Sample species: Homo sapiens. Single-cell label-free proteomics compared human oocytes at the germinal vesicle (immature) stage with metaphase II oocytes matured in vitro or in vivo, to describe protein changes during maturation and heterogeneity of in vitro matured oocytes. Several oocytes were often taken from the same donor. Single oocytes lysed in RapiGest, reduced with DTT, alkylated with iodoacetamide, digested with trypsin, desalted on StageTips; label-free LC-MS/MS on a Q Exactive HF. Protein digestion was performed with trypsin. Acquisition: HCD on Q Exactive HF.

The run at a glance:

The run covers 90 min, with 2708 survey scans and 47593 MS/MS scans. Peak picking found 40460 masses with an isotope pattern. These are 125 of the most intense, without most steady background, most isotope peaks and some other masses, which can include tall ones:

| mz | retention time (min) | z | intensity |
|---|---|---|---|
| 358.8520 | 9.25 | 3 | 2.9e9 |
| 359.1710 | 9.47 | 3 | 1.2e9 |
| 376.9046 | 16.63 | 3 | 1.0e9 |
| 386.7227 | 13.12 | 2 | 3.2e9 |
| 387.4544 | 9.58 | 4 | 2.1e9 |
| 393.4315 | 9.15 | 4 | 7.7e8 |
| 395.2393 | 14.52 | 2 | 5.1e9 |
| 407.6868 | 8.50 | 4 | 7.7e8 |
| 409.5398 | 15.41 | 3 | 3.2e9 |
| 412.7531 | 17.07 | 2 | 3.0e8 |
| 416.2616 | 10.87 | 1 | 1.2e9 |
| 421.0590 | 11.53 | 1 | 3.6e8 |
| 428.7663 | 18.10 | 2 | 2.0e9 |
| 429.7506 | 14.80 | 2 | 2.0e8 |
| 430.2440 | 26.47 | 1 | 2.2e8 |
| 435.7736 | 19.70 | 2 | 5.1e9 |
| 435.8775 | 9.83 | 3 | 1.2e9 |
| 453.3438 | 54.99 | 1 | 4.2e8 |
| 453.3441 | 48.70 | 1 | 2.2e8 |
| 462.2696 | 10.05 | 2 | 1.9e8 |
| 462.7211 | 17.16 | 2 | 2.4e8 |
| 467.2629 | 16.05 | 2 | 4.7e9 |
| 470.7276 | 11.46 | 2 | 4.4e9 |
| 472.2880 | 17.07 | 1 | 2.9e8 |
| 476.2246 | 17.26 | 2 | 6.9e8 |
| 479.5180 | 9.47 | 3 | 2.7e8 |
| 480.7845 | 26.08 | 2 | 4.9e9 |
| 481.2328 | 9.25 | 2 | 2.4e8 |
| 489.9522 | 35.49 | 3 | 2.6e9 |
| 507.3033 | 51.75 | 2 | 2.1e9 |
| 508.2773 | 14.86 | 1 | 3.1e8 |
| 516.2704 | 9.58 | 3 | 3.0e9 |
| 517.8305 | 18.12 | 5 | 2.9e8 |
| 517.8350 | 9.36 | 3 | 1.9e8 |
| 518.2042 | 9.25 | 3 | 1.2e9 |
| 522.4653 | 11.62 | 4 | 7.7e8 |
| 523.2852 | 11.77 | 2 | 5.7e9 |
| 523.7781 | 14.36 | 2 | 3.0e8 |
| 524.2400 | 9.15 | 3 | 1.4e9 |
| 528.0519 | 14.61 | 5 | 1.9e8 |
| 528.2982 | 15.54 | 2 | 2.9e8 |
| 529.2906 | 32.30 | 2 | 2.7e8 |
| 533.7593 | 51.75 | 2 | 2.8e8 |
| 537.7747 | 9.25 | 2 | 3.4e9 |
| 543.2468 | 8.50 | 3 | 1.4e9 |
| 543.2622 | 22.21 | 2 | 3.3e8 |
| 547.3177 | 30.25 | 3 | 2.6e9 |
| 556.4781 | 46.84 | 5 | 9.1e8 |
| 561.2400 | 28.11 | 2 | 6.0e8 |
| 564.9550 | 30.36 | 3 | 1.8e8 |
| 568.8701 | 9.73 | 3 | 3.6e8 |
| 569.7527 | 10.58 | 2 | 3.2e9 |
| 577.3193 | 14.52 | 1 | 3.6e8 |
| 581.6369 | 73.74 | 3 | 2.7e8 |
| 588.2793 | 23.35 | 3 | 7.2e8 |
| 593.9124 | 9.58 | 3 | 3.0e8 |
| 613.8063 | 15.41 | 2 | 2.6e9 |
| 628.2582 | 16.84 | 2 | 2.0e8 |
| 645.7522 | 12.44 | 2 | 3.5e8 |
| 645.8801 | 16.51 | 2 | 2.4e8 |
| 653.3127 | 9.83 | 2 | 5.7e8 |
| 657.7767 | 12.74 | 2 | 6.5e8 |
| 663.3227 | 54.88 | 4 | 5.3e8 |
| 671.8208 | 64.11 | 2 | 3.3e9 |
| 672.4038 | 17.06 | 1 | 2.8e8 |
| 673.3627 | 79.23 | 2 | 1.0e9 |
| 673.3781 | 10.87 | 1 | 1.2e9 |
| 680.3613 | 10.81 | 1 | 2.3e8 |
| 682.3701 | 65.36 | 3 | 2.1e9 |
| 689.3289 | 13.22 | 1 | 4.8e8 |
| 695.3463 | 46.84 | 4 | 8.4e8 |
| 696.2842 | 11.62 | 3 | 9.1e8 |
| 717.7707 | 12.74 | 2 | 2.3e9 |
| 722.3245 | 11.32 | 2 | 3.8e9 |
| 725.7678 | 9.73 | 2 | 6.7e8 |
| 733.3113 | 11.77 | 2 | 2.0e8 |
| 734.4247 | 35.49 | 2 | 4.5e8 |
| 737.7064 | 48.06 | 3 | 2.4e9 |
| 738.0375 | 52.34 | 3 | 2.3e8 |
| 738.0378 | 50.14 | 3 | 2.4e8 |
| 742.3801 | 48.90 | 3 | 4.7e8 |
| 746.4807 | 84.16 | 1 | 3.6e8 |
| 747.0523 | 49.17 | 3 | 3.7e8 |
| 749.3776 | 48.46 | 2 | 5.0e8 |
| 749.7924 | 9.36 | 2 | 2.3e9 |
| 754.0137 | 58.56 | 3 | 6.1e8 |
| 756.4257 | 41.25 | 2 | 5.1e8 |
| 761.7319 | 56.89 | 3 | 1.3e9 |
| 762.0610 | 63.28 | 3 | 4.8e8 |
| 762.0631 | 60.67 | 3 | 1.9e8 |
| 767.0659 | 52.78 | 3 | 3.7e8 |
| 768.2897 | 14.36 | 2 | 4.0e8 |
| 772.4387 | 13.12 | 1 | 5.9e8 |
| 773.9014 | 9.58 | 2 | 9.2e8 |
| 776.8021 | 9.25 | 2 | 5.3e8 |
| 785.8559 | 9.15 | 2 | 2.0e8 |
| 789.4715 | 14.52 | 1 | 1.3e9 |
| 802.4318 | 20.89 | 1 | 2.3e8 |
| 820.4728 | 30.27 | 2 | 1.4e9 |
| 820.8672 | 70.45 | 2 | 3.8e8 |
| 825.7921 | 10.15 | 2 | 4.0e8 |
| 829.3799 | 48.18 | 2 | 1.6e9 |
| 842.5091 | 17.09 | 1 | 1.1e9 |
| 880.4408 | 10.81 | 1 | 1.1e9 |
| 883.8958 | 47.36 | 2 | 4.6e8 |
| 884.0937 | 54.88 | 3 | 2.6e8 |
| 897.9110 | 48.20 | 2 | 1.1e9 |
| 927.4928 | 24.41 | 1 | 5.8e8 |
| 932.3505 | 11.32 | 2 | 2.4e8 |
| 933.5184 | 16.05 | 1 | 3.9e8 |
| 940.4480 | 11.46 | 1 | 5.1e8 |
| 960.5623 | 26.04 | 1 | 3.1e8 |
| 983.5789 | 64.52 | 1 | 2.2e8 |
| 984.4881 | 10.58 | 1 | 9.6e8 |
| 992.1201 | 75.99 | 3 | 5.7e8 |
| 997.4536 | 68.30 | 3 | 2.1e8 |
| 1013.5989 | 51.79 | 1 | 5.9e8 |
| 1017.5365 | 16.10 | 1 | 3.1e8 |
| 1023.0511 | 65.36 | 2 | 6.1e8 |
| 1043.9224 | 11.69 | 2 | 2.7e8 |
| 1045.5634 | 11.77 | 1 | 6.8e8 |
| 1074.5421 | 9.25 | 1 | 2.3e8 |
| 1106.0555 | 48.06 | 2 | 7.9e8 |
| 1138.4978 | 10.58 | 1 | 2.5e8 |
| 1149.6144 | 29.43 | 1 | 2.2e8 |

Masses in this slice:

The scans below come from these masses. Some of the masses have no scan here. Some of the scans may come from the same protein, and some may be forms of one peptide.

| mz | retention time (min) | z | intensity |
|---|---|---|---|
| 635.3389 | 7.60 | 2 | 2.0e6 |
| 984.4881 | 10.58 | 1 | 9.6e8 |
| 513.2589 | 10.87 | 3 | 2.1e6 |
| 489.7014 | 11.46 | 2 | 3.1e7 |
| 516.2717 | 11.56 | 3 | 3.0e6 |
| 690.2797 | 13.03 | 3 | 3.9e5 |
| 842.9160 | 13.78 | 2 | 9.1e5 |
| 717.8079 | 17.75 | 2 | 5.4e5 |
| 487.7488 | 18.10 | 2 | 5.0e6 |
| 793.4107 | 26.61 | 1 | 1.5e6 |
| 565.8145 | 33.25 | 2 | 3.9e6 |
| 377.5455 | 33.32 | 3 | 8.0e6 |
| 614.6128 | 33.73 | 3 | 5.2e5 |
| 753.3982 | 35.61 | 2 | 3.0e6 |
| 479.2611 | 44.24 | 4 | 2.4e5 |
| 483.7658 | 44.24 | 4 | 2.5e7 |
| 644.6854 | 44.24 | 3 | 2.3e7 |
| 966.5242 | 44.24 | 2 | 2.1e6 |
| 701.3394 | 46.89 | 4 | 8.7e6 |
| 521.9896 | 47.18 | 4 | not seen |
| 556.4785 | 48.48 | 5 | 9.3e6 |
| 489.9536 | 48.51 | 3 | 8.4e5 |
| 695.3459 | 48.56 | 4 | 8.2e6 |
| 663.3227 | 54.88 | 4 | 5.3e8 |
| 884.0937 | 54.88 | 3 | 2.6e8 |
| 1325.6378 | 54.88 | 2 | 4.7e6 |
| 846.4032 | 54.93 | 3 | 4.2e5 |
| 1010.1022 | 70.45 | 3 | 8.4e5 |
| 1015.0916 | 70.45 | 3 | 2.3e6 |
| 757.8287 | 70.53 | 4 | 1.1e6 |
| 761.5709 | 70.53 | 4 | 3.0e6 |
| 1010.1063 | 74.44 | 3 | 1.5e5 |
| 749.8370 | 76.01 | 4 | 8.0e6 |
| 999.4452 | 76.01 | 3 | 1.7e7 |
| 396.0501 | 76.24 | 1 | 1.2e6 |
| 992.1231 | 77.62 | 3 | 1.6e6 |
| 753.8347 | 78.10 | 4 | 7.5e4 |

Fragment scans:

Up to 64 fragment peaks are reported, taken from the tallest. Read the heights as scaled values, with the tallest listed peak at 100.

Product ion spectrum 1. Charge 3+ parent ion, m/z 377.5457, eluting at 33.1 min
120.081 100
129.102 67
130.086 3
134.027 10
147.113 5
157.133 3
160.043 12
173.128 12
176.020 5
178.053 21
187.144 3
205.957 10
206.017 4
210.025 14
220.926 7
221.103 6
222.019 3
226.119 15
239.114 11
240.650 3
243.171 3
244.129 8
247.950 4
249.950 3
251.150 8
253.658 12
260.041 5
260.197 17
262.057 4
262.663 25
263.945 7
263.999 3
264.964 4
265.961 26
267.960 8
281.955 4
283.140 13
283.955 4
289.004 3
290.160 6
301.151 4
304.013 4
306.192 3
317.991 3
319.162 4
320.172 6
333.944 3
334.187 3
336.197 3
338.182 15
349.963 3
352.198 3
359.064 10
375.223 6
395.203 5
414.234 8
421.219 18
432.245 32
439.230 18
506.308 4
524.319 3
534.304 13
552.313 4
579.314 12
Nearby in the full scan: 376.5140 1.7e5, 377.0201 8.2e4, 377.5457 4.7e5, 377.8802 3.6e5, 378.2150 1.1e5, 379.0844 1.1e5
What each peak is: 260.197 y2 | 375.223 y3 | 432.245 y4 | 579.314 y5 | 290.160 y5++ | 338.182 b3 | 439.230 b4 | 552.313 b5 | 243.171 y2-NH3 | 414.234 y4-H2O | 320.172 b3-H2O | 421.219 b4-H2O | 534.304 b5-H2O | 173.128 a2 | 524.319 a5 | 221.103 int HT-H2O | 239.114 int HT | 244.129 int DK | 251.150 int LH | 301.151 int GDK | 334.187 int LHT-H2O | 352.198 int LHT | 120.081 imm. F
Top candidate: SLHTLFGDKL
Confidence: 99%

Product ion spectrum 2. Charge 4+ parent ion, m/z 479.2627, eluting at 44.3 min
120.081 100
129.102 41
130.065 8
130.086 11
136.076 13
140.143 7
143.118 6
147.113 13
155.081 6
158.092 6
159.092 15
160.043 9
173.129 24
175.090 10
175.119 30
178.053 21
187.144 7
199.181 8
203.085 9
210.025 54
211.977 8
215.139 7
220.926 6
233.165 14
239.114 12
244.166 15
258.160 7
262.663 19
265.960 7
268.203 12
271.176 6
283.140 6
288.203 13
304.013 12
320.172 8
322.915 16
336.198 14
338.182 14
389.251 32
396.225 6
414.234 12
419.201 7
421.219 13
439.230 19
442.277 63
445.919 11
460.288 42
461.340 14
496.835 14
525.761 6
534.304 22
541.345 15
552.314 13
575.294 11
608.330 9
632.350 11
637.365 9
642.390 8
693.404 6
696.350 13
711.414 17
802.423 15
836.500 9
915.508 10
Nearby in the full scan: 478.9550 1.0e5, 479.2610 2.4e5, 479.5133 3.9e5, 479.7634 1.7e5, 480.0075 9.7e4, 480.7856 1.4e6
Relative to scan 1, this peptide measures about 783.41 Da heavier. Recurring here: scan 1's b3, b4 and b5.
What each peak is: 175.119 y1 | 288.203 y2 | 389.251 y3 | 460.288 y4 | 642.390 y6 | 802.423 y7 | 915.508 y8 | 608.330 y11++ | 338.182 b3 | 439.230 b4 | 552.314 b5 | 158.092 y1-NH3 | 271.176 y2-NH3 | 442.277 y4-H2O | 541.345 y5-H2O | 320.172 b3-H2O | 421.219 b4-H2O | 534.304 b5-H2O | 173.129 a2 | 187.144 int TL-CO | 215.139 int TL | 239.114 int HT | 414.234 int GDKL | 120.081 imm. F
Top candidate: SLHTLFGDKLC(+57.02)T(-18.01)VATLR
Confidence: 55%
Other possibilities: SLHTLFGDKLC(+57.02)TVAT(-18.01)LR, 10%; none of these, 35%

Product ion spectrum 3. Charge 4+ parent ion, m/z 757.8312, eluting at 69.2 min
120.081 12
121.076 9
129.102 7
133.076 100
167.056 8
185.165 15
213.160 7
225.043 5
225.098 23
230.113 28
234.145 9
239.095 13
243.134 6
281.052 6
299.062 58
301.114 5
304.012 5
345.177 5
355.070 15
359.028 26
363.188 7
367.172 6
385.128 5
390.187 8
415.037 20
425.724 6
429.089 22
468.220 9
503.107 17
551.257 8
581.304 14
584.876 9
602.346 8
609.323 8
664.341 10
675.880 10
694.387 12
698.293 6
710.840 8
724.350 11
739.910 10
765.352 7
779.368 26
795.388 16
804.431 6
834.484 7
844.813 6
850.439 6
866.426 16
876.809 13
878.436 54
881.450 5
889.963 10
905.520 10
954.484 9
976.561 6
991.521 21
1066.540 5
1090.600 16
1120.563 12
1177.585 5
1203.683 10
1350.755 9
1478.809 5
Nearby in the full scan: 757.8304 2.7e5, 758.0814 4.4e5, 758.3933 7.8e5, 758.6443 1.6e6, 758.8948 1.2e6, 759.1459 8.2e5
What each peak is: 234.145 y2 | 363.188 y3 | 609.323 y5 | 724.350 y6 | 795.388 y7 | 866.426 y8 | 1066.540 y10 | 225.098 b2 | 385.128 b3 | 698.293 b6 | 876.809 b15++ | 129.102 y1-H2O | 345.177 y3-H2O | 120.081 imm. F
Top candidate: SHC(+57.02)IAEVENDEM(+15.99)PADLPSLAADFVESK with a potassium ion in place of a proton (+37.956 Da) (unlocalised)
Confidence: 40%
Other possibilities: none of these, 60%

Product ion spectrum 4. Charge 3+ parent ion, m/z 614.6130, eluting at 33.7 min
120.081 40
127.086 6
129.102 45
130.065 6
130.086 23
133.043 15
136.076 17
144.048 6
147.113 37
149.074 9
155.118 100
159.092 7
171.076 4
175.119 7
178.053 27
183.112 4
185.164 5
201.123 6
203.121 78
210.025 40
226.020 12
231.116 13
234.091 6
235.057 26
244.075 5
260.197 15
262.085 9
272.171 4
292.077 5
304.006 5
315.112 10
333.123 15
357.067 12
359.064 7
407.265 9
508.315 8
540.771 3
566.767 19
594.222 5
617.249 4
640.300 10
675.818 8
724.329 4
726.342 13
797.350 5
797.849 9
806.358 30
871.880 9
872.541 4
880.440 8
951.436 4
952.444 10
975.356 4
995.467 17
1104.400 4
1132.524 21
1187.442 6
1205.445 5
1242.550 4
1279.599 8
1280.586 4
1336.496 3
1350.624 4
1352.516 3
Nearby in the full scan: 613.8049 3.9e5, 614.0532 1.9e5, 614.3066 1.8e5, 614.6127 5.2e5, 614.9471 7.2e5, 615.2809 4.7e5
What each peak is: 147.113 y1 | 260.197 y2 | 407.265 y3 | 508.315 y4 | 880.440 y7 | 995.467 y8 | 1132.524 y9 | 566.767 y9++ | 1279.599 y10 | 640.300 y10++ | 1350.624 y11 | 675.818 y11++ | 726.342 y12++ | 806.358 y13++ | 871.880 y14++ | 231.116 b2 | 129.102 y1-H2O | 130.086 y1-NH3 | 797.350 y13-H2O++ | 797.849 y13-NH3++ | 203.121 a2 | 234.091 int C(+57.02)T-CO | 244.075 int C(+57.02)T-H2O | 262.085 int C(+57.02)T | 292.077 int MC(+57.02) | 315.112 int C(+57.02)TA-H2O | 333.123 int C(+57.02)TA | 120.081 imm. F | 133.043 imm. C(cam)
Top candidate: VMC(+57.02)TAFHDNEETFLK
Confidence: 99%

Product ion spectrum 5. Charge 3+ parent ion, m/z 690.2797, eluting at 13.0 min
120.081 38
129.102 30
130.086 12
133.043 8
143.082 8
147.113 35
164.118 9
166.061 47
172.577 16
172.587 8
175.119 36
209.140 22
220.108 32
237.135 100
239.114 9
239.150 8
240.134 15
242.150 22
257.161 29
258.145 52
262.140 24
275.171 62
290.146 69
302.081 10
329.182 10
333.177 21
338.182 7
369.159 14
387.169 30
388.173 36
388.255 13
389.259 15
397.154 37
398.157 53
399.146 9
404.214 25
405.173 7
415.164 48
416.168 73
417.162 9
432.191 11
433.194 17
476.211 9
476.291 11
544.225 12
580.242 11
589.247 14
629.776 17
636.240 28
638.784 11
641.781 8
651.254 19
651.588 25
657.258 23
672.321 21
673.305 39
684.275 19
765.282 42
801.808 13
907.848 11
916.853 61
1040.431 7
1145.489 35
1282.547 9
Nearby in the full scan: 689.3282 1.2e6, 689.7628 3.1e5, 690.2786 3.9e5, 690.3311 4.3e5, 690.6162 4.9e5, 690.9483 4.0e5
What each peak is: 175.119 y1 | 290.146 y2 | 405.173 y3 | 476.211 y4 | 636.240 y5 | 765.282 y6 | 1145.489 y10 | 1282.547 y11 | 641.781 y11++ | 801.808 y13++ | 916.853 y15++ | 657.258 y16+++ | 237.135 b2 | 338.182 b3 | 907.848 y15-H2O++ | 209.140 a2 | 684.275 precursor-H2O+++ | 133.043 imm. C(cam)
Top candidate: VHTEC(+57.02)C(+57.02)HGD(-18.01)LLEC(+57.02)ADDR
Confidence: 85%
Other possibilities: none of these, 15%

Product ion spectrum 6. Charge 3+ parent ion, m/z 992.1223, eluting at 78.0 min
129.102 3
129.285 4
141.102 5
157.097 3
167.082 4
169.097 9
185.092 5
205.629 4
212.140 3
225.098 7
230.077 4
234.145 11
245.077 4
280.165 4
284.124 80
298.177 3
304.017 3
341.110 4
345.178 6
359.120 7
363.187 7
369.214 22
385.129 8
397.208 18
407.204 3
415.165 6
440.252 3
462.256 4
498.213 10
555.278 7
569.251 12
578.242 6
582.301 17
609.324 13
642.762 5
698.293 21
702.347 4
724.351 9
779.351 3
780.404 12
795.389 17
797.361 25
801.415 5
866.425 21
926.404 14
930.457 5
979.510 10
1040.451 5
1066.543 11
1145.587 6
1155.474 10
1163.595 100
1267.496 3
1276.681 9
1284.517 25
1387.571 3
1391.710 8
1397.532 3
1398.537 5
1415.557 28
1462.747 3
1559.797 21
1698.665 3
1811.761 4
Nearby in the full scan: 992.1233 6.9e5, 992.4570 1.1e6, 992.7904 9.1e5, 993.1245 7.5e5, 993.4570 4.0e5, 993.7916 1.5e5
What each peak is: 234.145 y2 | 363.187 y3 | 462.256 y4 | 609.324 y5 | 724.351 y6 | 795.389 y7 | 866.425 y8 | 979.510 y9 | 1066.543 y10 | 1163.595 y11 | 582.301 y11++ | 1276.681 y12 | 1391.710 y13 | 1462.747 y14 | 1559.797 y15 | 780.404 y15++ | 225.098 b2 | 385.129 b3 | 498.213 b4 | 569.251 b5 | 698.293 b6 | 797.361 b7 | 926.404 b8 | 1040.451 b9 | 1155.474 b10 | 578.242 b10++ | 1284.517 b11 | 642.762 b11++ | 1415.557 b12 | 1698.665 b15 | 1811.761 b16 | 129.102 y1-H2O | 345.178 y3-H2O | 1145.587 y11-H2O | 779.351 b7-H2O | 1267.496 b11-NH3 | 1398.537 b12-NH3 | 1387.571 a12 | 141.102 int PA-CO | 157.097 int PS-CO | 167.082 int PS-H2O | 169.097 int PA | 185.092 int PS | 230.077 int ND | 245.077 int DE | 280.165 int LPS-H2O | 284.124 int PAD | 298.177 int LPS | 341.110 int END-H2O | 359.120 int END | 369.214 int PSLA | 397.208 int PADL | 415.165 int MPAD | 440.252 int PSLAA | 555.278 int PSLAAD
Top candidate: SHC(+57.02)IAEVENDEMPADLPSLAADFVESK
Confidence: 99%

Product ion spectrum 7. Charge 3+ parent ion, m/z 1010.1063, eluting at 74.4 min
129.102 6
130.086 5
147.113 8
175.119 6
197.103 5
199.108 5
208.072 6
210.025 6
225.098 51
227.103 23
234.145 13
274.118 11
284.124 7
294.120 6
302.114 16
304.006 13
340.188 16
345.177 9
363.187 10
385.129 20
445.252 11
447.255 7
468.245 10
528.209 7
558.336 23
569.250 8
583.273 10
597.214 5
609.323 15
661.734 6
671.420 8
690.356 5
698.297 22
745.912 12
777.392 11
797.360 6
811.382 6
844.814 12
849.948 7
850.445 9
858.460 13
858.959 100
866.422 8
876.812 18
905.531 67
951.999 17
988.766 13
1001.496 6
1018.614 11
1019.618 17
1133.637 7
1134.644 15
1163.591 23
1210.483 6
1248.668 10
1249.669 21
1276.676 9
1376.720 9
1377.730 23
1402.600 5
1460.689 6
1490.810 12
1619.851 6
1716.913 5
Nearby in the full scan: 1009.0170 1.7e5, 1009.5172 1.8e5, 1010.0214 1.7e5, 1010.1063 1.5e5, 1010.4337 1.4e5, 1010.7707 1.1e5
Against scan 6, this peptide measures about 53.95 Da heavier. Shared peaks include scan 6's b6, b7, y2, y3, y5, y8, y11 and y12.
What each peak is: 147.113 y1 | 234.145 y2 | 363.187 y3 | 609.323 y5 | 866.422 y8 | 1163.591 y11 | 1276.676 y12 | 1402.600 y25++ | 225.098 b2 | 385.129 b3 | 569.250 b5 | 698.297 b6 | 797.360 b7 | 597.214 b10++ | 661.734 b11++ | 876.812 b15++ | 1210.483 b22++ | 129.102 y1-H2O | 130.086 y1-NH3 | 345.177 y3-H2O | 197.103 a2 | 988.766 precursor-CH4SO+++ | 284.124 int PAD
Top candidate: SHC(+57.02)IAEVENDEM(+15.99)PADLPSLAADFVESK with a potassium ion in place of a proton (+37.956 Da) (unlocalised)
Confidence: 90%

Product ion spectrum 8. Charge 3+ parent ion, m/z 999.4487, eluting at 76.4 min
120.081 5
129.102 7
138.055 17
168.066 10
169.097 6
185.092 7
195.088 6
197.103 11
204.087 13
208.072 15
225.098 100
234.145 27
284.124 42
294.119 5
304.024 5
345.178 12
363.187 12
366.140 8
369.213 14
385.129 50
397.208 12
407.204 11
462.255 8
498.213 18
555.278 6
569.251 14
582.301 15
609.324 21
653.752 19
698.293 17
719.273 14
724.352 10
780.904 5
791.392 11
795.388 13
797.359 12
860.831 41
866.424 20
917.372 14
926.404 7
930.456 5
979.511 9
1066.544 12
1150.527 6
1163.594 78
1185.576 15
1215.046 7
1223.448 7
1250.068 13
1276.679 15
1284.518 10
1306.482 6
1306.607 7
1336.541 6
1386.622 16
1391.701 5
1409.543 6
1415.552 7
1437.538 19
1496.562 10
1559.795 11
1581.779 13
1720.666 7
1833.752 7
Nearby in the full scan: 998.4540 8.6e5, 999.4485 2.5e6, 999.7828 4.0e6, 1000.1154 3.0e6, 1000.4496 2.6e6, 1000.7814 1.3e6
Relative to scan 6, this peptide measures about 21.98 Da heavier. Recurring here: that scan's y8, y9, y10, y11, y11++, y12, y13 and y15. Moved by the same mass, divided by the ion's charge: that scan's b11++ to 653.752, b12 to 1437.538, b15 to 1720.666, b16 to 1833.752.
What each peak is: 234.145 y2 | 363.187 y3 | 462.255 y4 | 609.324 y5 | 724.352 y6 | 795.388 y7 | 866.424 y8 | 979.511 y9 | 1066.544 y10 | 1163.594 y11 | 582.301 y11++ | 1276.679 y12 | 1391.701 y13 | 1559.795 y15 | 1250.068 y23++ | 1306.607 y24++ | 1386.622 y25++ | 225.098 b2 | 385.129 b3 | 498.213 b4 | 569.251 b5 | 698.293 b6 | 797.359 b7 | 926.404 b8 | 653.752 b11++ | 1437.538 b12 | 719.273 b12++ | 1720.666 b15 | 860.831 b15++ | 1833.752 b16 | 917.372 b16++ | 129.102 y1-H2O | 345.178 y3-H2O | 197.103 a2 | 1409.543 a12 | 169.097 int PA | 185.092 int PS | 284.124 int PAD | 369.213 int PSLA | 397.208 int PADL | 555.278 int PSLAAD | 120.081 imm. F
Top candidate: SHC(+57.02)IAEVENDEMPADLPSLAADFVESK with a sodium ion in place of a proton (+21.982 Da); the site is not settled
Confidence: 90%

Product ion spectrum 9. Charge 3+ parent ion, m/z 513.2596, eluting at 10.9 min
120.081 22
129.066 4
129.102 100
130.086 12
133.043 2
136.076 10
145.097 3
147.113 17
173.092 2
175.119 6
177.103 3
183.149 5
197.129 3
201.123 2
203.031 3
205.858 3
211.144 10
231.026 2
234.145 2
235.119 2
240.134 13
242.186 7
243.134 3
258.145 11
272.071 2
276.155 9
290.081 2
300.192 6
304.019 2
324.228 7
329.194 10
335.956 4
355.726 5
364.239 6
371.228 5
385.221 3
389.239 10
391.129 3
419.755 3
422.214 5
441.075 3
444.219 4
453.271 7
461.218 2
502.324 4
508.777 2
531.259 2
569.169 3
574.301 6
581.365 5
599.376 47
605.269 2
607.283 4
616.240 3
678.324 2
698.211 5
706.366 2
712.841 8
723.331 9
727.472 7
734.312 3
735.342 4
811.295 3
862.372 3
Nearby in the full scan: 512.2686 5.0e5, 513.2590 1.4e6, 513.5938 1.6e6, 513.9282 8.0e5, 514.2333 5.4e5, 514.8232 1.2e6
What each peak is: 147.113 y1 | 276.155 y2 | 389.239 y3 | 502.324 y4 | 599.376 y5 | 300.192 y5++ | 727.472 y6 | 364.239 y6++ | 712.841 y11++ | 242.186 b2 | 371.228 b3 | 531.259 b4 | 811.295 b6 | 129.102 y1-H2O | 130.086 y1-NH3 | 258.145 y2-H2O | 581.365 y5-H2O | 355.726 y6-NH3++ | 419.755 y7-H2O++ | 324.228 int PLL | 441.075 int EC(+57.02)C(+47.98) | 453.271 int PLLE | 569.169 int KEC(+57.02)C(+47.98) | 133.043 imm. C(cam)
Top candidate: LKEC(+57.02)C(+47.98)EKPLLEK
Confidence: 90%

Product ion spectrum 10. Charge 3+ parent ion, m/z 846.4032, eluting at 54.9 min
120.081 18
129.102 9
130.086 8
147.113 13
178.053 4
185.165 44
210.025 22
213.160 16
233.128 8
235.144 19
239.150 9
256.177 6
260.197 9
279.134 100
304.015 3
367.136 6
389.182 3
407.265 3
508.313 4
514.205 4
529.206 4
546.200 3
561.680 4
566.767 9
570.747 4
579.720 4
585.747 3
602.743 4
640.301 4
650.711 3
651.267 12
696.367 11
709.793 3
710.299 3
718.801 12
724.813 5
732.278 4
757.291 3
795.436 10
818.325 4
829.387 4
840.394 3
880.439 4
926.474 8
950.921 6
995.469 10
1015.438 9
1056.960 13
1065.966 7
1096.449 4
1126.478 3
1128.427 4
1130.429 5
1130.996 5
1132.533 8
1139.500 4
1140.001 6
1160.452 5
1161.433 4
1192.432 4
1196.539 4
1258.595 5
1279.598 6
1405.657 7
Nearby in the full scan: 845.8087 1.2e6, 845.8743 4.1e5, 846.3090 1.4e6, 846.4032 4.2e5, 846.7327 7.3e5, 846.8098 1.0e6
Relative to scan 4, this peptide measures about 695.37 Da heavier. Recurring here: that scan's y3, y4, y7, y8, y9, y9++, y10 and y10++. Moved by the same mass: scan 4's b2 to 926.474 (b8 here).
What each peak is: 147.113 y1 | 260.197 y2 | 407.265 y3 | 508.313 y4 | 880.439 y7 | 995.469 y8 | 1132.533 y9 | 566.767 y9++ | 1279.598 y10 | 640.301 y10++ | 256.177 b2 | 696.367 b6 | 795.436 b7 | 926.474 b8 | 1258.595 b11 | 1405.657 b12 | 950.921 b16++ | 1015.438 b17++ | 1065.966 b18++ | 1139.500 b19++ | 129.102 y1-H2O | 130.086 y1-NH3 | 239.150 b2-NH3 | 120.081 b2-NH3++ | 233.128 b4-NH3++ | 1056.960 b18-H2O++ | 1130.996 b19-NH3++ | 840.394 precursor-H2O+++ | 367.136 int HDN | 514.205 int FHDN | 1140.001 b19++ 13C
Top candidate: VRPEVDVMC(+57.02)TAFHDNEETFLK
Confidence: 99%

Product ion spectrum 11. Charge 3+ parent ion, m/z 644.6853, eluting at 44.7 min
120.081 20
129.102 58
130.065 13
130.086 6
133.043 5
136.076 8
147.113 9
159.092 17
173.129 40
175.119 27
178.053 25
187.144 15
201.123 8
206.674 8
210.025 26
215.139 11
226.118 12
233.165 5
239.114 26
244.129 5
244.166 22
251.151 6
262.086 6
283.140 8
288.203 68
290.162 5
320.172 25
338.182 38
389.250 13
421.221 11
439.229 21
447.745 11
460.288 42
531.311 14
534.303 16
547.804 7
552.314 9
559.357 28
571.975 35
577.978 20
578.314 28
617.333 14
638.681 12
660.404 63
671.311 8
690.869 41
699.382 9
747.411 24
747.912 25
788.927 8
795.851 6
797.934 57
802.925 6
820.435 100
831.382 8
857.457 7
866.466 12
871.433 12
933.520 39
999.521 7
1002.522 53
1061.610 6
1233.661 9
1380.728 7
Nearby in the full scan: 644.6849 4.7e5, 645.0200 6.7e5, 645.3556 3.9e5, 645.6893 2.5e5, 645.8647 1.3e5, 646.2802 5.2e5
Relative to scan 1, this peptide measures about 801.42 Da heavier. Recurring here: that scan's b3, b4 and b5. Moved by the same mass, divided by the ion's charge: scan 1's y2 to 1061.610 (y9 here), y4 to 1233.661 (y11 here), y5 to 1380.728 (y12 here), y5++ to 690.869 (y12++ here).
What each peak is: 175.119 y1 | 288.203 y2 | 389.250 y3 | 460.288 y4 | 559.357 y5 | 660.404 y6 | 820.435 y7 | 933.520 y8 | 1061.610 y9 | 531.311 y9++ | 1233.661 y11 | 617.333 y11++ | 1380.728 y12 | 690.869 y12++ | 747.411 y13++ | 797.934 y14++ | 866.466 y15++ | 577.978 y15+++ | 201.123 b2 | 338.182 b3 | 439.229 b4 | 552.314 b5 | 699.382 b6 | 871.433 b8 | 999.521 b9 | 788.927 y14-H2O++ | 857.457 y15-H2O++ | 320.172 b3-H2O | 421.221 b4-H2O | 534.303 b5-H2O | 547.804 b10-H2O++ | 173.129 a2 | 638.681 precursor-H2O+++ | 187.144 int TL-CO | 215.139 int TL | 239.114 int HT | 244.129 int DK | 251.151 int LH | 262.086 int C(+57.02)T | 120.081 imm. F | 133.043 imm. C(cam) | 578.314 y15+++ 13C | 747.912 y13++ 13C
Top candidate: SLHTLFGDKLC(+57.02)TVATLR
Confidence: 99%

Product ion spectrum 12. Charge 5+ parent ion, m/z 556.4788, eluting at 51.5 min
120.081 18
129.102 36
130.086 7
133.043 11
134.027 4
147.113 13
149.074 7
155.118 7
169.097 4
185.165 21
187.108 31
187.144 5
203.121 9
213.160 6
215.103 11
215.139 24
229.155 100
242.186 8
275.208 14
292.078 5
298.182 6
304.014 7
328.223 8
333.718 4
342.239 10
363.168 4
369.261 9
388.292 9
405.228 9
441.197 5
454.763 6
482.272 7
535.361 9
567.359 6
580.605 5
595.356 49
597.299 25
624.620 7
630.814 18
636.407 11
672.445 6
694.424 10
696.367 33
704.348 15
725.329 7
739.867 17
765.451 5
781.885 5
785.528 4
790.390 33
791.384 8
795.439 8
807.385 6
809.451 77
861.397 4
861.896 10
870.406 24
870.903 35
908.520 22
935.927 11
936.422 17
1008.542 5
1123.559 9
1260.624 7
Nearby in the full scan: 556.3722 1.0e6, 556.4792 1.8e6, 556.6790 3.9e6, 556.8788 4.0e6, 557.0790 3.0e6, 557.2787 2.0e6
What each peak is: 147.113 y1 | 275.208 y2 | 388.292 y3 | 535.361 y4 | 636.407 y5 | 765.451 y6 | 1008.542 y8 | 1123.559 y9 | 1260.624 y10 | 630.814 y10++ | 704.348 y11++ | 739.867 y12++ | 790.390 y13++ | 870.406 y14++ | 580.605 y14+++ | 935.927 y15++ | 213.160 b2 | 369.261 b3 | 595.356 b5 | 298.182 b5++ | 694.424 b6 | 809.451 b7 | 405.228 b7++ | 908.520 b8 | 454.763 b8++ | 129.102 y1-H2O | 130.086 y1-NH3 | 781.885 y13-NH3++ | 861.397 y14-H2O++ | 861.896 y14-NH3++ | 185.165 a2 | 567.359 a5 | 187.108 int VD-CO | 215.103 int VD | 242.186 int LK | 292.078 int MC(+57.02) | 441.197 int PEVD | 482.272 int VRPE | 120.081 imm. F | 133.043 imm. C(cam) | 870.903 y14++ 13C | 936.422 y15++ 13C
Top candidate: LVRPEVDVMC(+57.02)TAFHDNEETFLKK
Confidence: 99%

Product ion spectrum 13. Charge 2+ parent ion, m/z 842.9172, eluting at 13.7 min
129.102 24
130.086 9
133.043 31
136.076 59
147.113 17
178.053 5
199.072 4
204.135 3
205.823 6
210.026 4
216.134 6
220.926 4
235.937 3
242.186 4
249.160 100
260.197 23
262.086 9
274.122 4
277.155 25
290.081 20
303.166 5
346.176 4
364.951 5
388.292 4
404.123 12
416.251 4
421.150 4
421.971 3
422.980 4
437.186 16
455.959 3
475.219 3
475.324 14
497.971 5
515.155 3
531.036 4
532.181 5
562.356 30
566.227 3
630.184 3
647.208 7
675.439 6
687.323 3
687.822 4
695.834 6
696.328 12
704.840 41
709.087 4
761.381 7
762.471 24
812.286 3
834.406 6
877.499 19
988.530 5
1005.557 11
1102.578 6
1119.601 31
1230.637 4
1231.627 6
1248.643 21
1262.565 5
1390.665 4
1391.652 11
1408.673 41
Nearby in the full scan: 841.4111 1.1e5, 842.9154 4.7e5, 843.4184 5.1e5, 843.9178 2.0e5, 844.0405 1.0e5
What each peak is: 147.113 y1 | 260.197 y2 | 388.292 y3 | 475.324 y4 | 562.356 y5 | 675.439 y6 | 762.471 y7 | 877.499 y8 | 1005.557 y9 | 1119.601 y10 | 1248.643 y11 | 1408.673 y12 | 704.840 y12++ | 761.381 y13++ | 277.155 b2 | 437.186 b3 | 566.227 b4 | 129.102 y1-H2O | 130.086 y1-NH3 | 242.186 y2-H2O | 988.530 y9-NH3 | 1102.578 y10-NH3 | 1230.637 y11-H2O | 1231.627 y11-NH3 | 1390.665 y12-H2O | 1391.652 y12-NH3 | 695.834 y12-H2O++ | 696.328 y12-NH3++ | 249.160 a2 | 834.406 precursor-NH3++ | 216.134 int SK | 262.086 int C(+57.02)E-CO | 274.122 int IC(+57.02) | 290.081 int C(+57.02)E | 303.166 int SSK | 404.123 int C(+57.02)EN | 416.251 int ISSK | 532.181 int C(+57.02)ENQ | 133.043 imm. C(cam) | 136.076 imm. Y
Top candidate: YIC(+57.02)ENQDSISSKLK
Confidence: 99%

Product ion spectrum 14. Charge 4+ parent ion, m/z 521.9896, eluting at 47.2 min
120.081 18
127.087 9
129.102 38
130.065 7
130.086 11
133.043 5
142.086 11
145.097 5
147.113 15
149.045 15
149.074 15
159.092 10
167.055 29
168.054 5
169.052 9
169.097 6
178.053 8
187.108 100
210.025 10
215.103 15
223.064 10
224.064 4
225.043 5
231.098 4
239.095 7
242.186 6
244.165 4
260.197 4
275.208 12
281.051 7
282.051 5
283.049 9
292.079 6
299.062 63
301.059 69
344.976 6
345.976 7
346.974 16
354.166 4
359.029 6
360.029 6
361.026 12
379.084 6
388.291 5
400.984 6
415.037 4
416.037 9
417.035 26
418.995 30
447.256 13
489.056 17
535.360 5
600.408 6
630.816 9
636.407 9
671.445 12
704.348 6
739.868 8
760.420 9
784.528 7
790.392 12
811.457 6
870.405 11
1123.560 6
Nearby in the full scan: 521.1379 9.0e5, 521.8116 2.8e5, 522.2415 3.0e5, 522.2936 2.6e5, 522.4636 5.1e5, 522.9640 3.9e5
Against scan 12, this peptide measures about 693.43 Da lighter. Shared peaks include that scan's y4, y5, y9, y10++, y11++, y12++, y13++ and y14++.
What each peak is: 147.113 y1 | 275.208 y2 | 388.291 y3 | 535.360 y4 | 636.407 y5 | 1123.560 y9 | 630.816 y10++ | 704.348 y11++ | 739.868 y12++ | 790.392 y13++ | 870.405 y14++ | 215.103 b2 | 129.102 y1-H2O | 130.086 y1-NH3 | 187.108 a2 | 120.081 imm. F | 133.043 imm. C(cam)
Top candidate: DVMC(+57.02)TAFHDNEETFLKK
Confidence: 99%

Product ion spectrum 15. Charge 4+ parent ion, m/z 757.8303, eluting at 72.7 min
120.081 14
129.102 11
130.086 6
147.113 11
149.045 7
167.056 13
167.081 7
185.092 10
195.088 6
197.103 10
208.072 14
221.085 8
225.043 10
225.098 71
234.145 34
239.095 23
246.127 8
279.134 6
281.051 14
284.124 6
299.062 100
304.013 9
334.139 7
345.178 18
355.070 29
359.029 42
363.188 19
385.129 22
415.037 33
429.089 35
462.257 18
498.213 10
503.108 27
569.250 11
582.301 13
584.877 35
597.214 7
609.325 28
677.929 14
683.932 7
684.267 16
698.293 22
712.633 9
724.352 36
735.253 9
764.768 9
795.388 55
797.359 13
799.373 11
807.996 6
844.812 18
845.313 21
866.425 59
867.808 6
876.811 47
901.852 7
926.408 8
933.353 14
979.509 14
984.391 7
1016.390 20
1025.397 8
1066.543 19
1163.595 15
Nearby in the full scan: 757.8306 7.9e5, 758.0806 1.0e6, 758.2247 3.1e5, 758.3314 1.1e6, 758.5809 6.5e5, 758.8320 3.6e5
Same neutral mass as scan 7, at another charge, but 2 min earlier. Shared peaks include that scan's b10++, b15++, y1, y2, y3, y5, y8 and y11.
What each peak is: 147.113 y1 | 234.145 y2 | 363.188 y3 | 462.257 y4 | 609.325 y5 | 724.352 y6 | 795.388 y7 | 866.425 y8 | 979.509 y9 | 1066.543 y10 | 1163.595 y11 | 582.301 y11++ | 225.098 b2 | 385.129 b3 | 498.213 b4 | 569.250 b5 | 698.293 b6 | 797.359 b7 | 926.408 b8 | 597.214 b10++ | 735.253 b12++ | 876.811 b15++ | 933.353 b16++ | 1025.397 b18++ | 129.102 y1-H2O | 130.086 y1-NH3 | 345.178 y3-H2O | 867.808 b15-H2O++ | 1016.390 b18-H2O++ | 197.103 a2 | 167.081 int PS-H2O | 185.092 int PS | 284.124 int PAD | 334.139 int ADF | 120.081 imm. F
Top candidate: SHC(+57.02)IAEVENDEM(+15.99)PADLPSLAADFVESK and a potassium ion in place of a proton (+37.956 Da), position not fixed by the fragments
Confidence: 90%

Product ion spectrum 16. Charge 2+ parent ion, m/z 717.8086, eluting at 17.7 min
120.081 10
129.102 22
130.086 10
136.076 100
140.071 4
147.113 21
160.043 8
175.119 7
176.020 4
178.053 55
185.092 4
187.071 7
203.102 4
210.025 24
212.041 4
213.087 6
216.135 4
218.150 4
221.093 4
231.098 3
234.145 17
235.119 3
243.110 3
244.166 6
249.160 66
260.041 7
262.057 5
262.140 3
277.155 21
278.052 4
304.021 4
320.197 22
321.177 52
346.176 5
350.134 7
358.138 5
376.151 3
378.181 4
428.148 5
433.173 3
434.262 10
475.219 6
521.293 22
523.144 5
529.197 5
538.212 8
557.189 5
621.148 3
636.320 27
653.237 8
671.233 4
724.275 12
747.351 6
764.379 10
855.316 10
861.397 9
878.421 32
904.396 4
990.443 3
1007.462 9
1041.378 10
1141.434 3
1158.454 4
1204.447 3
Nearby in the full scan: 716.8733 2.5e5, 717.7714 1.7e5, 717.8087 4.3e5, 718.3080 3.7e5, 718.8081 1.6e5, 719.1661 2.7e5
Relative to scan 13, the neutral mass is about 250.22 Da lighter. Shared peaks include that scan's b2 and y1. Moved by the same mass: scan 13's y12 to 1158.454 (y10 here).
What each peak is: 147.113 y1 | 234.145 y2 | 321.177 y3 | 434.262 y4 | 521.293 y5 | 636.320 y6 | 764.379 y7 | 878.421 y8 | 1007.462 y9 | 1158.454 y10 | 277.155 b2 | 428.148 b3 | 557.189 b4 | 671.233 b5 | 129.102 y1-H2O | 130.086 y1-NH3 | 216.135 y2-H2O | 747.351 y7-NH3 | 861.397 y8-NH3 | 990.443 y9-NH3 | 1141.434 y10-NH3 | 249.160 a2 | 529.197 a4 | 243.110 int NQ | 358.138 int NQD | 523.144 int C(+47.98)ENQ | 136.076 imm. Y
Top candidate: YIC(+47.98)ENQDSISSK
Confidence: 90%

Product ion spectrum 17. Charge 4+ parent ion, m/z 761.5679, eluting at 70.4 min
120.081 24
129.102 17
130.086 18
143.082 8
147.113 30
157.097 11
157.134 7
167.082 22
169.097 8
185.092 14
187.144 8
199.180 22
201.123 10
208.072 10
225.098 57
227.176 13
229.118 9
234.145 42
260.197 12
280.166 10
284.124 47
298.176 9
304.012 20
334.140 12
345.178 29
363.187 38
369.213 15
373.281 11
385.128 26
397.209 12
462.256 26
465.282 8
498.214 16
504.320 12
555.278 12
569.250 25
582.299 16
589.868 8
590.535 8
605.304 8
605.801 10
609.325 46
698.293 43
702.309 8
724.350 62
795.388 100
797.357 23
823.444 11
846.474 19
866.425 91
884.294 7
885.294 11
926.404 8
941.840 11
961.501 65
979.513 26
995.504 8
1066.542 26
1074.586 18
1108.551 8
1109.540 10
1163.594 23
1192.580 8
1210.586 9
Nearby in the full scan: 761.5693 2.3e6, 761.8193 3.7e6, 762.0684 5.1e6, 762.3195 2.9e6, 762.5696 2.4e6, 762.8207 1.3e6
Against scan 7, this peptide measures about 14.95 Da heavier. Shared peaks include that scan's b6, b7, y1, y2, y3, y5, y8 and y11. Shifted by that mass, divided by the ion's charge: scan 7's b15++ to 884.294.
What each peak is: 147.113 y1 | 234.145 y2 | 363.187 y3 | 462.256 y4 | 609.325 y5 | 724.350 y6 | 795.388 y7 | 866.425 y8 | 979.513 y9 | 1066.542 y10 | 1163.594 y11 | 582.299 y11++ | 225.098 b2 | 385.128 b3 | 498.214 b4 | 569.250 b5 | 698.293 b6 | 797.357 b7 | 926.404 b8 | 884.294 b15++ | 129.102 y1-H2O | 130.086 y1-NH3 | 345.178 y3-H2O | 961.501 y9-H2O | 143.082 int AA | 157.097 int PS-CO | 167.082 int PS-H2O | 169.097 int PA | 185.092 int PS | 201.123 int SL | 229.118 int EV | 280.166 int LPS-H2O | 284.124 int PAD | 298.176 int LPS | 334.140 int ADF | 369.213 int PSLA | 397.209 int PADL | 555.278 int PSLAAD | 120.081 imm. F
Top candidate: SHC(+57.02)IAEVENDEM(+15.99)PADLPSLAADFVESK with an iron(III) ion in place of three protons (+52.911 Da) (unlocalised)
Confidence: 90%

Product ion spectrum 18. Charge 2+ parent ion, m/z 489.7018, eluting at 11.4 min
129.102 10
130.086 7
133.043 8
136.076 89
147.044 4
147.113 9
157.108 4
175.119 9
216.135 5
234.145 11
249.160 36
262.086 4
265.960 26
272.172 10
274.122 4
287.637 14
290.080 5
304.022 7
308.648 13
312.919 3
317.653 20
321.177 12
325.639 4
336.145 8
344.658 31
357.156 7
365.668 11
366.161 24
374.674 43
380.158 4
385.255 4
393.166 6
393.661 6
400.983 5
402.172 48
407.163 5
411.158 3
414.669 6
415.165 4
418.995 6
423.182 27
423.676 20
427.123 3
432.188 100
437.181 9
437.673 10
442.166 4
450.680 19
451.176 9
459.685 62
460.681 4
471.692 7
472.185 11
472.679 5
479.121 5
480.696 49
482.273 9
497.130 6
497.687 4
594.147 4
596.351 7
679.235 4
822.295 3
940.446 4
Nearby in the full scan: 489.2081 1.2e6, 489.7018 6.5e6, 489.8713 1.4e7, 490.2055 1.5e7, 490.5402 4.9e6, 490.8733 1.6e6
What each peak is: no assignments
Top candidate: none found

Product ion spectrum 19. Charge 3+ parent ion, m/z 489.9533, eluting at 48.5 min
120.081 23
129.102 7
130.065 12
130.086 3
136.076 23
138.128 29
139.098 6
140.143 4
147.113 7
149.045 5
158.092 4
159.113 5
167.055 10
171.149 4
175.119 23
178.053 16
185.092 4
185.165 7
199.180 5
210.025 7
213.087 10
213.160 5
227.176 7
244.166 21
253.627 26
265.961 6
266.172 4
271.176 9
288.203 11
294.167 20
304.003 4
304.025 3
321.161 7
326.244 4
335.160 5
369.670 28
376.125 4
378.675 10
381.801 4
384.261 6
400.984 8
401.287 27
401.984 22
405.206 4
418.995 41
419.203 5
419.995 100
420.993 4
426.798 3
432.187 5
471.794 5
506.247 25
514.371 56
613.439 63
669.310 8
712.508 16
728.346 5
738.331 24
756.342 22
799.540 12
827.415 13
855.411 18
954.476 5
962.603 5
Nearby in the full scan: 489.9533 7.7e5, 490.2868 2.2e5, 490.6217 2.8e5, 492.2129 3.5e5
What each peak is: 175.119 y1 | 288.203 y2 | 401.287 y3 | 514.371 y4 | 613.439 y5 | 712.508 y6 | 799.540 y7 | 962.603 y8 | 294.167 b2 | 506.247 b4 | 253.627 b4++ | 669.310 b5 | 335.160 b5++ | 756.342 b6 | 378.675 b6++ | 855.411 b7 | 954.476 b8 | 158.092 y1-NH3 | 271.176 y2-NH3 | 384.261 y3-NH3 | 738.331 b6-H2O | 369.670 b6-H2O++ | 419.203 b7-H2O++ | 266.172 a2 | 728.346 a6 | 827.415 a7 | 185.092 int PD-CO | 185.165 int VL-CO | 199.180 int LL-CO | 213.087 int PD | 213.160 int VL | 227.176 int LL | 326.244 int VLL | 136.076 imm. Y
Top candidate: RHPDYSVVLLLR
Confidence: 99%

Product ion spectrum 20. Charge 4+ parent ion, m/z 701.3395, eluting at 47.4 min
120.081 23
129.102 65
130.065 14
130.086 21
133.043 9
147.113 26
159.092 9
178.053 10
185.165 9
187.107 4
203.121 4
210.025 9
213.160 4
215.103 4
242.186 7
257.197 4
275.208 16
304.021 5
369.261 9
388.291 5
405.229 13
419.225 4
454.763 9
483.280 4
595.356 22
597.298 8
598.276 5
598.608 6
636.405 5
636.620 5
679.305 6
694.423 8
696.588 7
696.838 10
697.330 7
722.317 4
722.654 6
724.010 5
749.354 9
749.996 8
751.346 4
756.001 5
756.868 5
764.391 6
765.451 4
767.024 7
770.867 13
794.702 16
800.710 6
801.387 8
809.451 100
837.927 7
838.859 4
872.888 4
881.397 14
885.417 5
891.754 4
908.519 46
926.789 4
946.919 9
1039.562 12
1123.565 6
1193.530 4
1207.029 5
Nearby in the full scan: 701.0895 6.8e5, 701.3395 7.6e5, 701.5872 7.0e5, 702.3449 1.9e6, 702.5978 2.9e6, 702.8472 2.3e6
Against scan 12, this peptide measures about 23.97 Da heavier. Recurring here: that scan's b7++, b8, b8++, y1, y2, y3, y5 and y6.
What each peak is: 147.113 y1 | 275.208 y2 | 388.291 y3 | 636.405 y5 | 765.451 y6 | 213.160 b2 | 369.261 b3 | 595.356 b5 | 694.423 b6 | 809.451 b7 | 405.229 b7++ | 908.519 b8 | 454.763 b8++ | 1039.562 b9 | 129.102 y1-H2O | 130.086 y1-NH3 | 257.197 y2-H2O | 185.165 a2 | 696.838 precursor-H2O++++ | 187.107 int VD-CO | 215.103 int VD | 242.186 int LK | 120.081 imm. F | 133.043 imm. C(cam)
Top candidate: LVRPEVDVMC(+57.02)TAFHDNEETFLKK + an aluminium ion in place of three protons (+23.958 Da) (site open)
Confidence: 90%

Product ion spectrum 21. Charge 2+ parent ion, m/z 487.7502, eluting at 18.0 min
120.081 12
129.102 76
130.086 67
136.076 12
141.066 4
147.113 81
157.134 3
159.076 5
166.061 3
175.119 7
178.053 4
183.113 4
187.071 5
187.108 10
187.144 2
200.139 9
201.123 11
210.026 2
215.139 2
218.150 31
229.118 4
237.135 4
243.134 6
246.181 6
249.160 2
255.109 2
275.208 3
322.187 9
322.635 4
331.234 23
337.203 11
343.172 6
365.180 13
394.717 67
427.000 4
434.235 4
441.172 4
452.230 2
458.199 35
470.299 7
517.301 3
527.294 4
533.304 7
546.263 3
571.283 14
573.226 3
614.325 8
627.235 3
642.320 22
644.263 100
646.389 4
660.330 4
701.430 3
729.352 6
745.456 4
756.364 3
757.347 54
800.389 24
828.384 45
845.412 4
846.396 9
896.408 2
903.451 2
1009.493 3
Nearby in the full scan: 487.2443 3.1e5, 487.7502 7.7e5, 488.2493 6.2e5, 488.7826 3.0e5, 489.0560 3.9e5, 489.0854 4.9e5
What each peak is: 147.113 y1 | 218.150 y2 | 331.234 y3 | 517.301 y5 | 337.203 y6++ | 394.717 y7++ | 903.451 y8 | 452.230 y8++ | 187.071 b2 | 458.199 b4 | 644.263 b6 | 322.635 b6++ | 757.347 b7 | 828.384 b8 | 129.102 y1-H2O | 130.086 y1-NH3 | 200.139 y2-H2O | 201.123 y2-NH3 | 441.172 b4-NH3 | 627.235 b6-NH3 | 159.076 a2 | 729.352 a7 | 800.389 a8 | 229.118 int DL | 343.172 int DRA
Top candidate: ADDRADLAK
Confidence: 99%

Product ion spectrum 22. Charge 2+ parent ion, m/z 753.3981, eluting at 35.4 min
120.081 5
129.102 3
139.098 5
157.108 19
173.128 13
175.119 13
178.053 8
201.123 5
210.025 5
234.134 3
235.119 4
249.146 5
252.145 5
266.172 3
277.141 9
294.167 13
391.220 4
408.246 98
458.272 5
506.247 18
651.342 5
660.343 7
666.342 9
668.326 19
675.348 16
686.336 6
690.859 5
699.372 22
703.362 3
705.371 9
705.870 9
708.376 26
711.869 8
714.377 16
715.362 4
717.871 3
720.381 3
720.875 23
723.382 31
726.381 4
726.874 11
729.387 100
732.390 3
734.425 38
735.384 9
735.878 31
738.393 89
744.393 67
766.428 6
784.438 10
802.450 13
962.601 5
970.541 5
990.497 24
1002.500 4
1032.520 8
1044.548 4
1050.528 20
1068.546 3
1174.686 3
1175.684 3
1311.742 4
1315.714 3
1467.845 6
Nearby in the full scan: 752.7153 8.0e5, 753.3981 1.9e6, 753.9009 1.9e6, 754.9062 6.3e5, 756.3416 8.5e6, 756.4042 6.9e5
What each peak is: 175.119 y1 | 962.601 y8 | 675.348 y11++ | 294.167 b2 | 391.220 b3 | 666.342 b11++ | 157.108 y1-H2O | 277.141 b2-NH3 | 266.172 a2 | 744.393 precursor-H2O++
Top candidate: RHPDYSVVLLLR and a calcium ion in place of two protons (+37.947 Da), position not fixed by the fragments
Confidence: 40%
Other possibilities: none of these, 60%

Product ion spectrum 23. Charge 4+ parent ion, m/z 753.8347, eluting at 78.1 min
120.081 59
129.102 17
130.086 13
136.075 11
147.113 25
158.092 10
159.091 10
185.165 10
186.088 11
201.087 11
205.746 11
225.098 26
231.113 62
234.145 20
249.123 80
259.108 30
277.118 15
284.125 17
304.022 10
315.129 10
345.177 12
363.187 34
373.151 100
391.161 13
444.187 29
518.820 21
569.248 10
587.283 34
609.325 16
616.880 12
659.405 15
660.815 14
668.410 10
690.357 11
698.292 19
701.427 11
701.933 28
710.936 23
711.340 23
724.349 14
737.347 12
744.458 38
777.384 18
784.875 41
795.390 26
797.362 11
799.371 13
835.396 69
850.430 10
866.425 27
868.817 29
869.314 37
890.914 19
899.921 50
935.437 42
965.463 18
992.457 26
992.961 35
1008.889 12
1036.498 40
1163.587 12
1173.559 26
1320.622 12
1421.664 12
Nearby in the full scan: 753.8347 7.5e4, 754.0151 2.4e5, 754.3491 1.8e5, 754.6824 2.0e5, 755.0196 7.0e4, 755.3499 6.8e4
Against scan 15, the neutral mass is about 15.98 Da lighter. The peaks in common include that scan's y1, y2, y3, y5, y6, y7, y8 and y11. Moved by the same mass, divided by the ion's charge: scan 15's b15++ to 868.817.
What each peak is: 147.113 y1 | 234.145 y2 | 363.187 y3 | 609.325 y5 | 724.349 y6 | 795.390 y7 | 866.425 y8 | 1163.587 y11 | 225.098 b2 | 569.248 b5 | 698.292 b6 | 797.362 b7 | 868.817 b15++ | 129.102 y1-H2O | 130.086 y1-NH3 | 345.177 y3-H2O | 777.384 y7-H2O | 1008.889 b18-NH3++ | 120.081 imm. F | 869.314 b15++ 13C
Top candidate: SHC(+57.02)IAEVENDEMPADLPSLAADFVESK, carrying a potassium ion in place of a proton (+37.956 Da) at an undetermined site
Confidence: 90%

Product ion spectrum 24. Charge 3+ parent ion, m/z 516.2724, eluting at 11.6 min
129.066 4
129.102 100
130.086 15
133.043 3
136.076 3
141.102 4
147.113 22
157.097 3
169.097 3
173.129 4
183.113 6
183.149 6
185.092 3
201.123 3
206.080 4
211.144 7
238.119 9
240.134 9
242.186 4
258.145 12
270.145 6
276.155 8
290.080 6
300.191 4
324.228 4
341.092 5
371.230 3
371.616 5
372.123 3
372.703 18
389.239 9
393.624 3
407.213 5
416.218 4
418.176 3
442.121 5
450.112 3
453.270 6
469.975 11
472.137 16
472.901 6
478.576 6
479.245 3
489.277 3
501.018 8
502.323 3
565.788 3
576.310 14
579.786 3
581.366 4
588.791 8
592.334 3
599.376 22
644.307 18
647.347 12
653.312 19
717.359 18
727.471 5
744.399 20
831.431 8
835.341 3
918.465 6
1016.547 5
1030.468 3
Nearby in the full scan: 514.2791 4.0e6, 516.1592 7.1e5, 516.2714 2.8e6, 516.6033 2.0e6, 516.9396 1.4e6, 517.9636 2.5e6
Compared with scan 9, this peptide measures about 9.04 Da heavier. Shared peaks include scan 9's b3, y1, y2, y3, y4, y5, y5++ and y6. Moved by the same mass, divided by the ion's charge: scan 9's y11++ to 717.359.
What each peak is: 147.113 y1 | 276.155 y2 | 389.239 y3 | 502.323 y4 | 599.376 y5 | 300.191 y5++ | 727.471 y6 | 1016.547 y8 | 588.791 y9++ | 653.312 y10++ | 717.359 y11++ | 478.576 y11+++ | 242.186 b2 | 371.230 b3 | 579.786 b9++ | 129.102 y1-H2O | 130.086 y1-NH3 | 258.145 y2-H2O | 581.366 y5-H2O | 644.307 y10-H2O++ | 324.228 int PLL | 418.176 int KEC(+57.02) | 450.112 int EC(+57.02)C(+57.02) | 453.270 int PLLE | 133.043 imm. C(cam)
Top candidate: LKEC(+57.02)C(+57.02)EKPLLEK
Confidence: 99%

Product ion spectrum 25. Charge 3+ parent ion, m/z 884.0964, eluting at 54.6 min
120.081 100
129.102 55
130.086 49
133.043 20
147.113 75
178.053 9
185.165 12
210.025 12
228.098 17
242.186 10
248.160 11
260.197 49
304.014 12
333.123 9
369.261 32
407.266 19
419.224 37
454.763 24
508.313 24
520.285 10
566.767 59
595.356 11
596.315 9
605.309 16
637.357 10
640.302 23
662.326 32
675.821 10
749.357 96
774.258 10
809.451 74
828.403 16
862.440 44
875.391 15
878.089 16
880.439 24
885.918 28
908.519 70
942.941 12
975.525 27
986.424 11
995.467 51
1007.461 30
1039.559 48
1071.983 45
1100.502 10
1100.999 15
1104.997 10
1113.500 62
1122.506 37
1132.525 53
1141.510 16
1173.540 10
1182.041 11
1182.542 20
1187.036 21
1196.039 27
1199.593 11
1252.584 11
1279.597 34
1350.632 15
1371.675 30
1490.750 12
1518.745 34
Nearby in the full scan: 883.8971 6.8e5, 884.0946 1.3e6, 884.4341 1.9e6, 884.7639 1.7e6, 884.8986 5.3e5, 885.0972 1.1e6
Compared with scan 10, the neutral mass is about 113.08 Da heavier. The peaks in common include that scan's y3, y4, y7, y8, y9, y9++, y10 and y10++. Moved by the same mass: scan 10's b2 to 369.261 (b3 here), b6 to 809.451 (b7 here), b7 to 908.519 (b8 here), b8 to 1039.559 (b9 here), b11 to 1371.675 (b12 here).
What each peak is: 147.113 y1 | 260.197 y2 | 407.266 y3 | 508.313 y4 | 637.357 y5 | 880.439 y7 | 995.467 y8 | 1132.525 y9 | 566.767 y9++ | 1279.597 y10 | 640.302 y10++ | 1350.632 y11 | 675.821 y11++ | 1141.510 y19++ | 369.261 b3 | 595.356 b5 | 809.451 b7 | 908.519 b8 | 454.763 b8++ | 1039.559 b9 | 520.285 b9++ | 1199.593 b10 | 1371.675 b12 | 1518.745 b13 | 828.403 b14++ | 885.918 b15++ | 942.941 b16++ | 1007.461 b17++ | 1071.983 b18++ | 1122.506 b19++ | 1196.039 b20++ | 1252.584 b21++ | 129.102 y1-H2O | 130.086 y1-NH3 | 242.186 y2-H2O | 1113.500 b19-H2O++ | 1187.036 b20-H2O++ | 185.165 a2 | 1490.750 a13 | 878.089 precursor-H2O+++ | 333.123 int C(+57.02)TA | 120.081 imm. F | 133.043 imm. C(cam)
Top candidate: LVRPEVDVMC(+57.02)TAFHDNEETFLK
Confidence: 99%

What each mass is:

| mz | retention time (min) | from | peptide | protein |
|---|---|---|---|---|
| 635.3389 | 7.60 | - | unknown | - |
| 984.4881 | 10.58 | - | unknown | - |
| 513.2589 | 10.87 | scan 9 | LKEC(+57.02)C(+47.98)EKPLLEK | ALB |
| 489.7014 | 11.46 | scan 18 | unknown | - |
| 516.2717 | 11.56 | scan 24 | LKEC(+57.02)C(+57.02)EKPLLEK | ALB |
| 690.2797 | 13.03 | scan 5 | VHTEC(+57.02)C(+57.02)HGD(-18.01)LLEC(+57.02)ADDR | ALB |
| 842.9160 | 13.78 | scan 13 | YIC(+57.02)ENQDSISSKLK | ALB |
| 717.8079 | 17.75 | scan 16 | YIC(+47.98)ENQDSISSK | ALB |
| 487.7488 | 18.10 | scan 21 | ADDRADLAK | ALB |
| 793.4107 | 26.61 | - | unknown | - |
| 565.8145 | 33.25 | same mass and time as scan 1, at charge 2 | SLHTLFGDKL | ALB |
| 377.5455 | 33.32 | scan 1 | SLHTLFGDKL | ALB |
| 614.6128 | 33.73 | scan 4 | VMC(+57.02)TAFHDNEETFLK | ALB |
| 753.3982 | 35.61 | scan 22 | RHPDYSVVLLLR with a calcium ion in place of two protons (+37.947 Da) (unlocalised) (only a guess) | ALB, if the peptide is right |
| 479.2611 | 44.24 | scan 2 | SLHTLFGDKLC(+57.02)T(-18.01)VATLR (uncertain) | ALB, if the peptide is right |
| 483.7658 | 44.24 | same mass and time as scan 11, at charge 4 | SLHTLFGDKLC(+57.02)TVATLR | ALB |
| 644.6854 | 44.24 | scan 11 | SLHTLFGDKLC(+57.02)TVATLR | ALB |
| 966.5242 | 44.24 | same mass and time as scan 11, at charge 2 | SLHTLFGDKLC(+57.02)TVATLR | ALB |
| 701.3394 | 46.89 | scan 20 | LVRPEVDVMC(+57.02)TAFHDNEETFLKK, carrying an aluminium ion in place of three protons (+23.958 Da) at an undetermined site | ALB |
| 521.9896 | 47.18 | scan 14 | DVMC(+57.02)TAFHDNEETFLKK | ALB |
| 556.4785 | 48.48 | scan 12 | LVRPEVDVMC(+57.02)TAFHDNEETFLKK | ALB |
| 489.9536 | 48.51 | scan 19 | RHPDYSVVLLLR | ALB |
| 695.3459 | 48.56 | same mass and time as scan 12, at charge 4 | LVRPEVDVMC(+57.02)TAFHDNEETFLKK | ALB |
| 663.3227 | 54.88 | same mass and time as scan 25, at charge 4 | LVRPEVDVMC(+57.02)TAFHDNEETFLK | ALB |
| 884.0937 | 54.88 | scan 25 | LVRPEVDVMC(+57.02)TAFHDNEETFLK | ALB |
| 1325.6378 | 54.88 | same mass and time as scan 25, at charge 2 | LVRPEVDVMC(+57.02)TAFHDNEETFLK | ALB |
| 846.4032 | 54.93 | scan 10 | VRPEVDVMC(+57.02)TAFHDNEETFLK | ALB |
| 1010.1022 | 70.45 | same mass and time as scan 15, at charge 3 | SHC(+57.02)IAEVENDEM(+15.99)PADLPSLAADFVESK and a potassium ion in place of a proton (+37.956 Da), position not fixed by the fragments | ALB |
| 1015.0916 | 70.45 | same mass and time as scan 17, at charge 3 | SHC(+57.02)IAEVENDEM(+15.99)PADLPSLAADFVESK plus an iron(III) ion in place of three protons (+52.911 Da), site not determined | ALB |
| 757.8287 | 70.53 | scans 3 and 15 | SHC(+57.02)IAEVENDEM(+15.99)PADLPSLAADFVESK with a potassium ion in place of a proton (+37.956 Da); the site is not settled | ALB |
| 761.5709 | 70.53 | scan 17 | SHC(+57.02)IAEVENDEM(+15.99)PADLPSLAADFVESK with an iron(III) ion in place of three protons (+52.911 Da) (unlocalised) | ALB |
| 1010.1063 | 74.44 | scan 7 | SHC(+57.02)IAEVENDEM(+15.99)PADLPSLAADFVESK + a potassium ion in place of a proton (+37.956 Da) (site open) | ALB |
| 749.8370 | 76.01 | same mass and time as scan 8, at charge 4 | SHC(+57.02)IAEVENDEMPADLPSLAADFVESK + a sodium ion in place of a proton (+21.982 Da) (site open) | ALB |
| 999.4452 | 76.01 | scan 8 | SHC(+57.02)IAEVENDEMPADLPSLAADFVESK plus a sodium ion in place of a proton (+21.982 Da), site not determined | ALB |
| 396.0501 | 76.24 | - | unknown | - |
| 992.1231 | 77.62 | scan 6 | SHC(+57.02)IAEVENDEMPADLPSLAADFVESK | ALB |
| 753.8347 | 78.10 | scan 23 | SHC(+57.02)IAEVENDEMPADLPSLAADFVESK and a potassium ion in place of a proton (+37.956 Da), position not fixed by the fragments | ALB |

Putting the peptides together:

- Scans 1, 4, 5, 6, 7, 8, 9, 10, 11, 12, 13, 14, 15, 16, 17, 19, 20, 21, 23, 24 and 25: 14 peptides of Albumin (ALB, P02768). These scans cover residues 89-105, 139-161, 265-337 and 361-372 of its 609 residues. Scans 2, 3 and 22 may belong here too.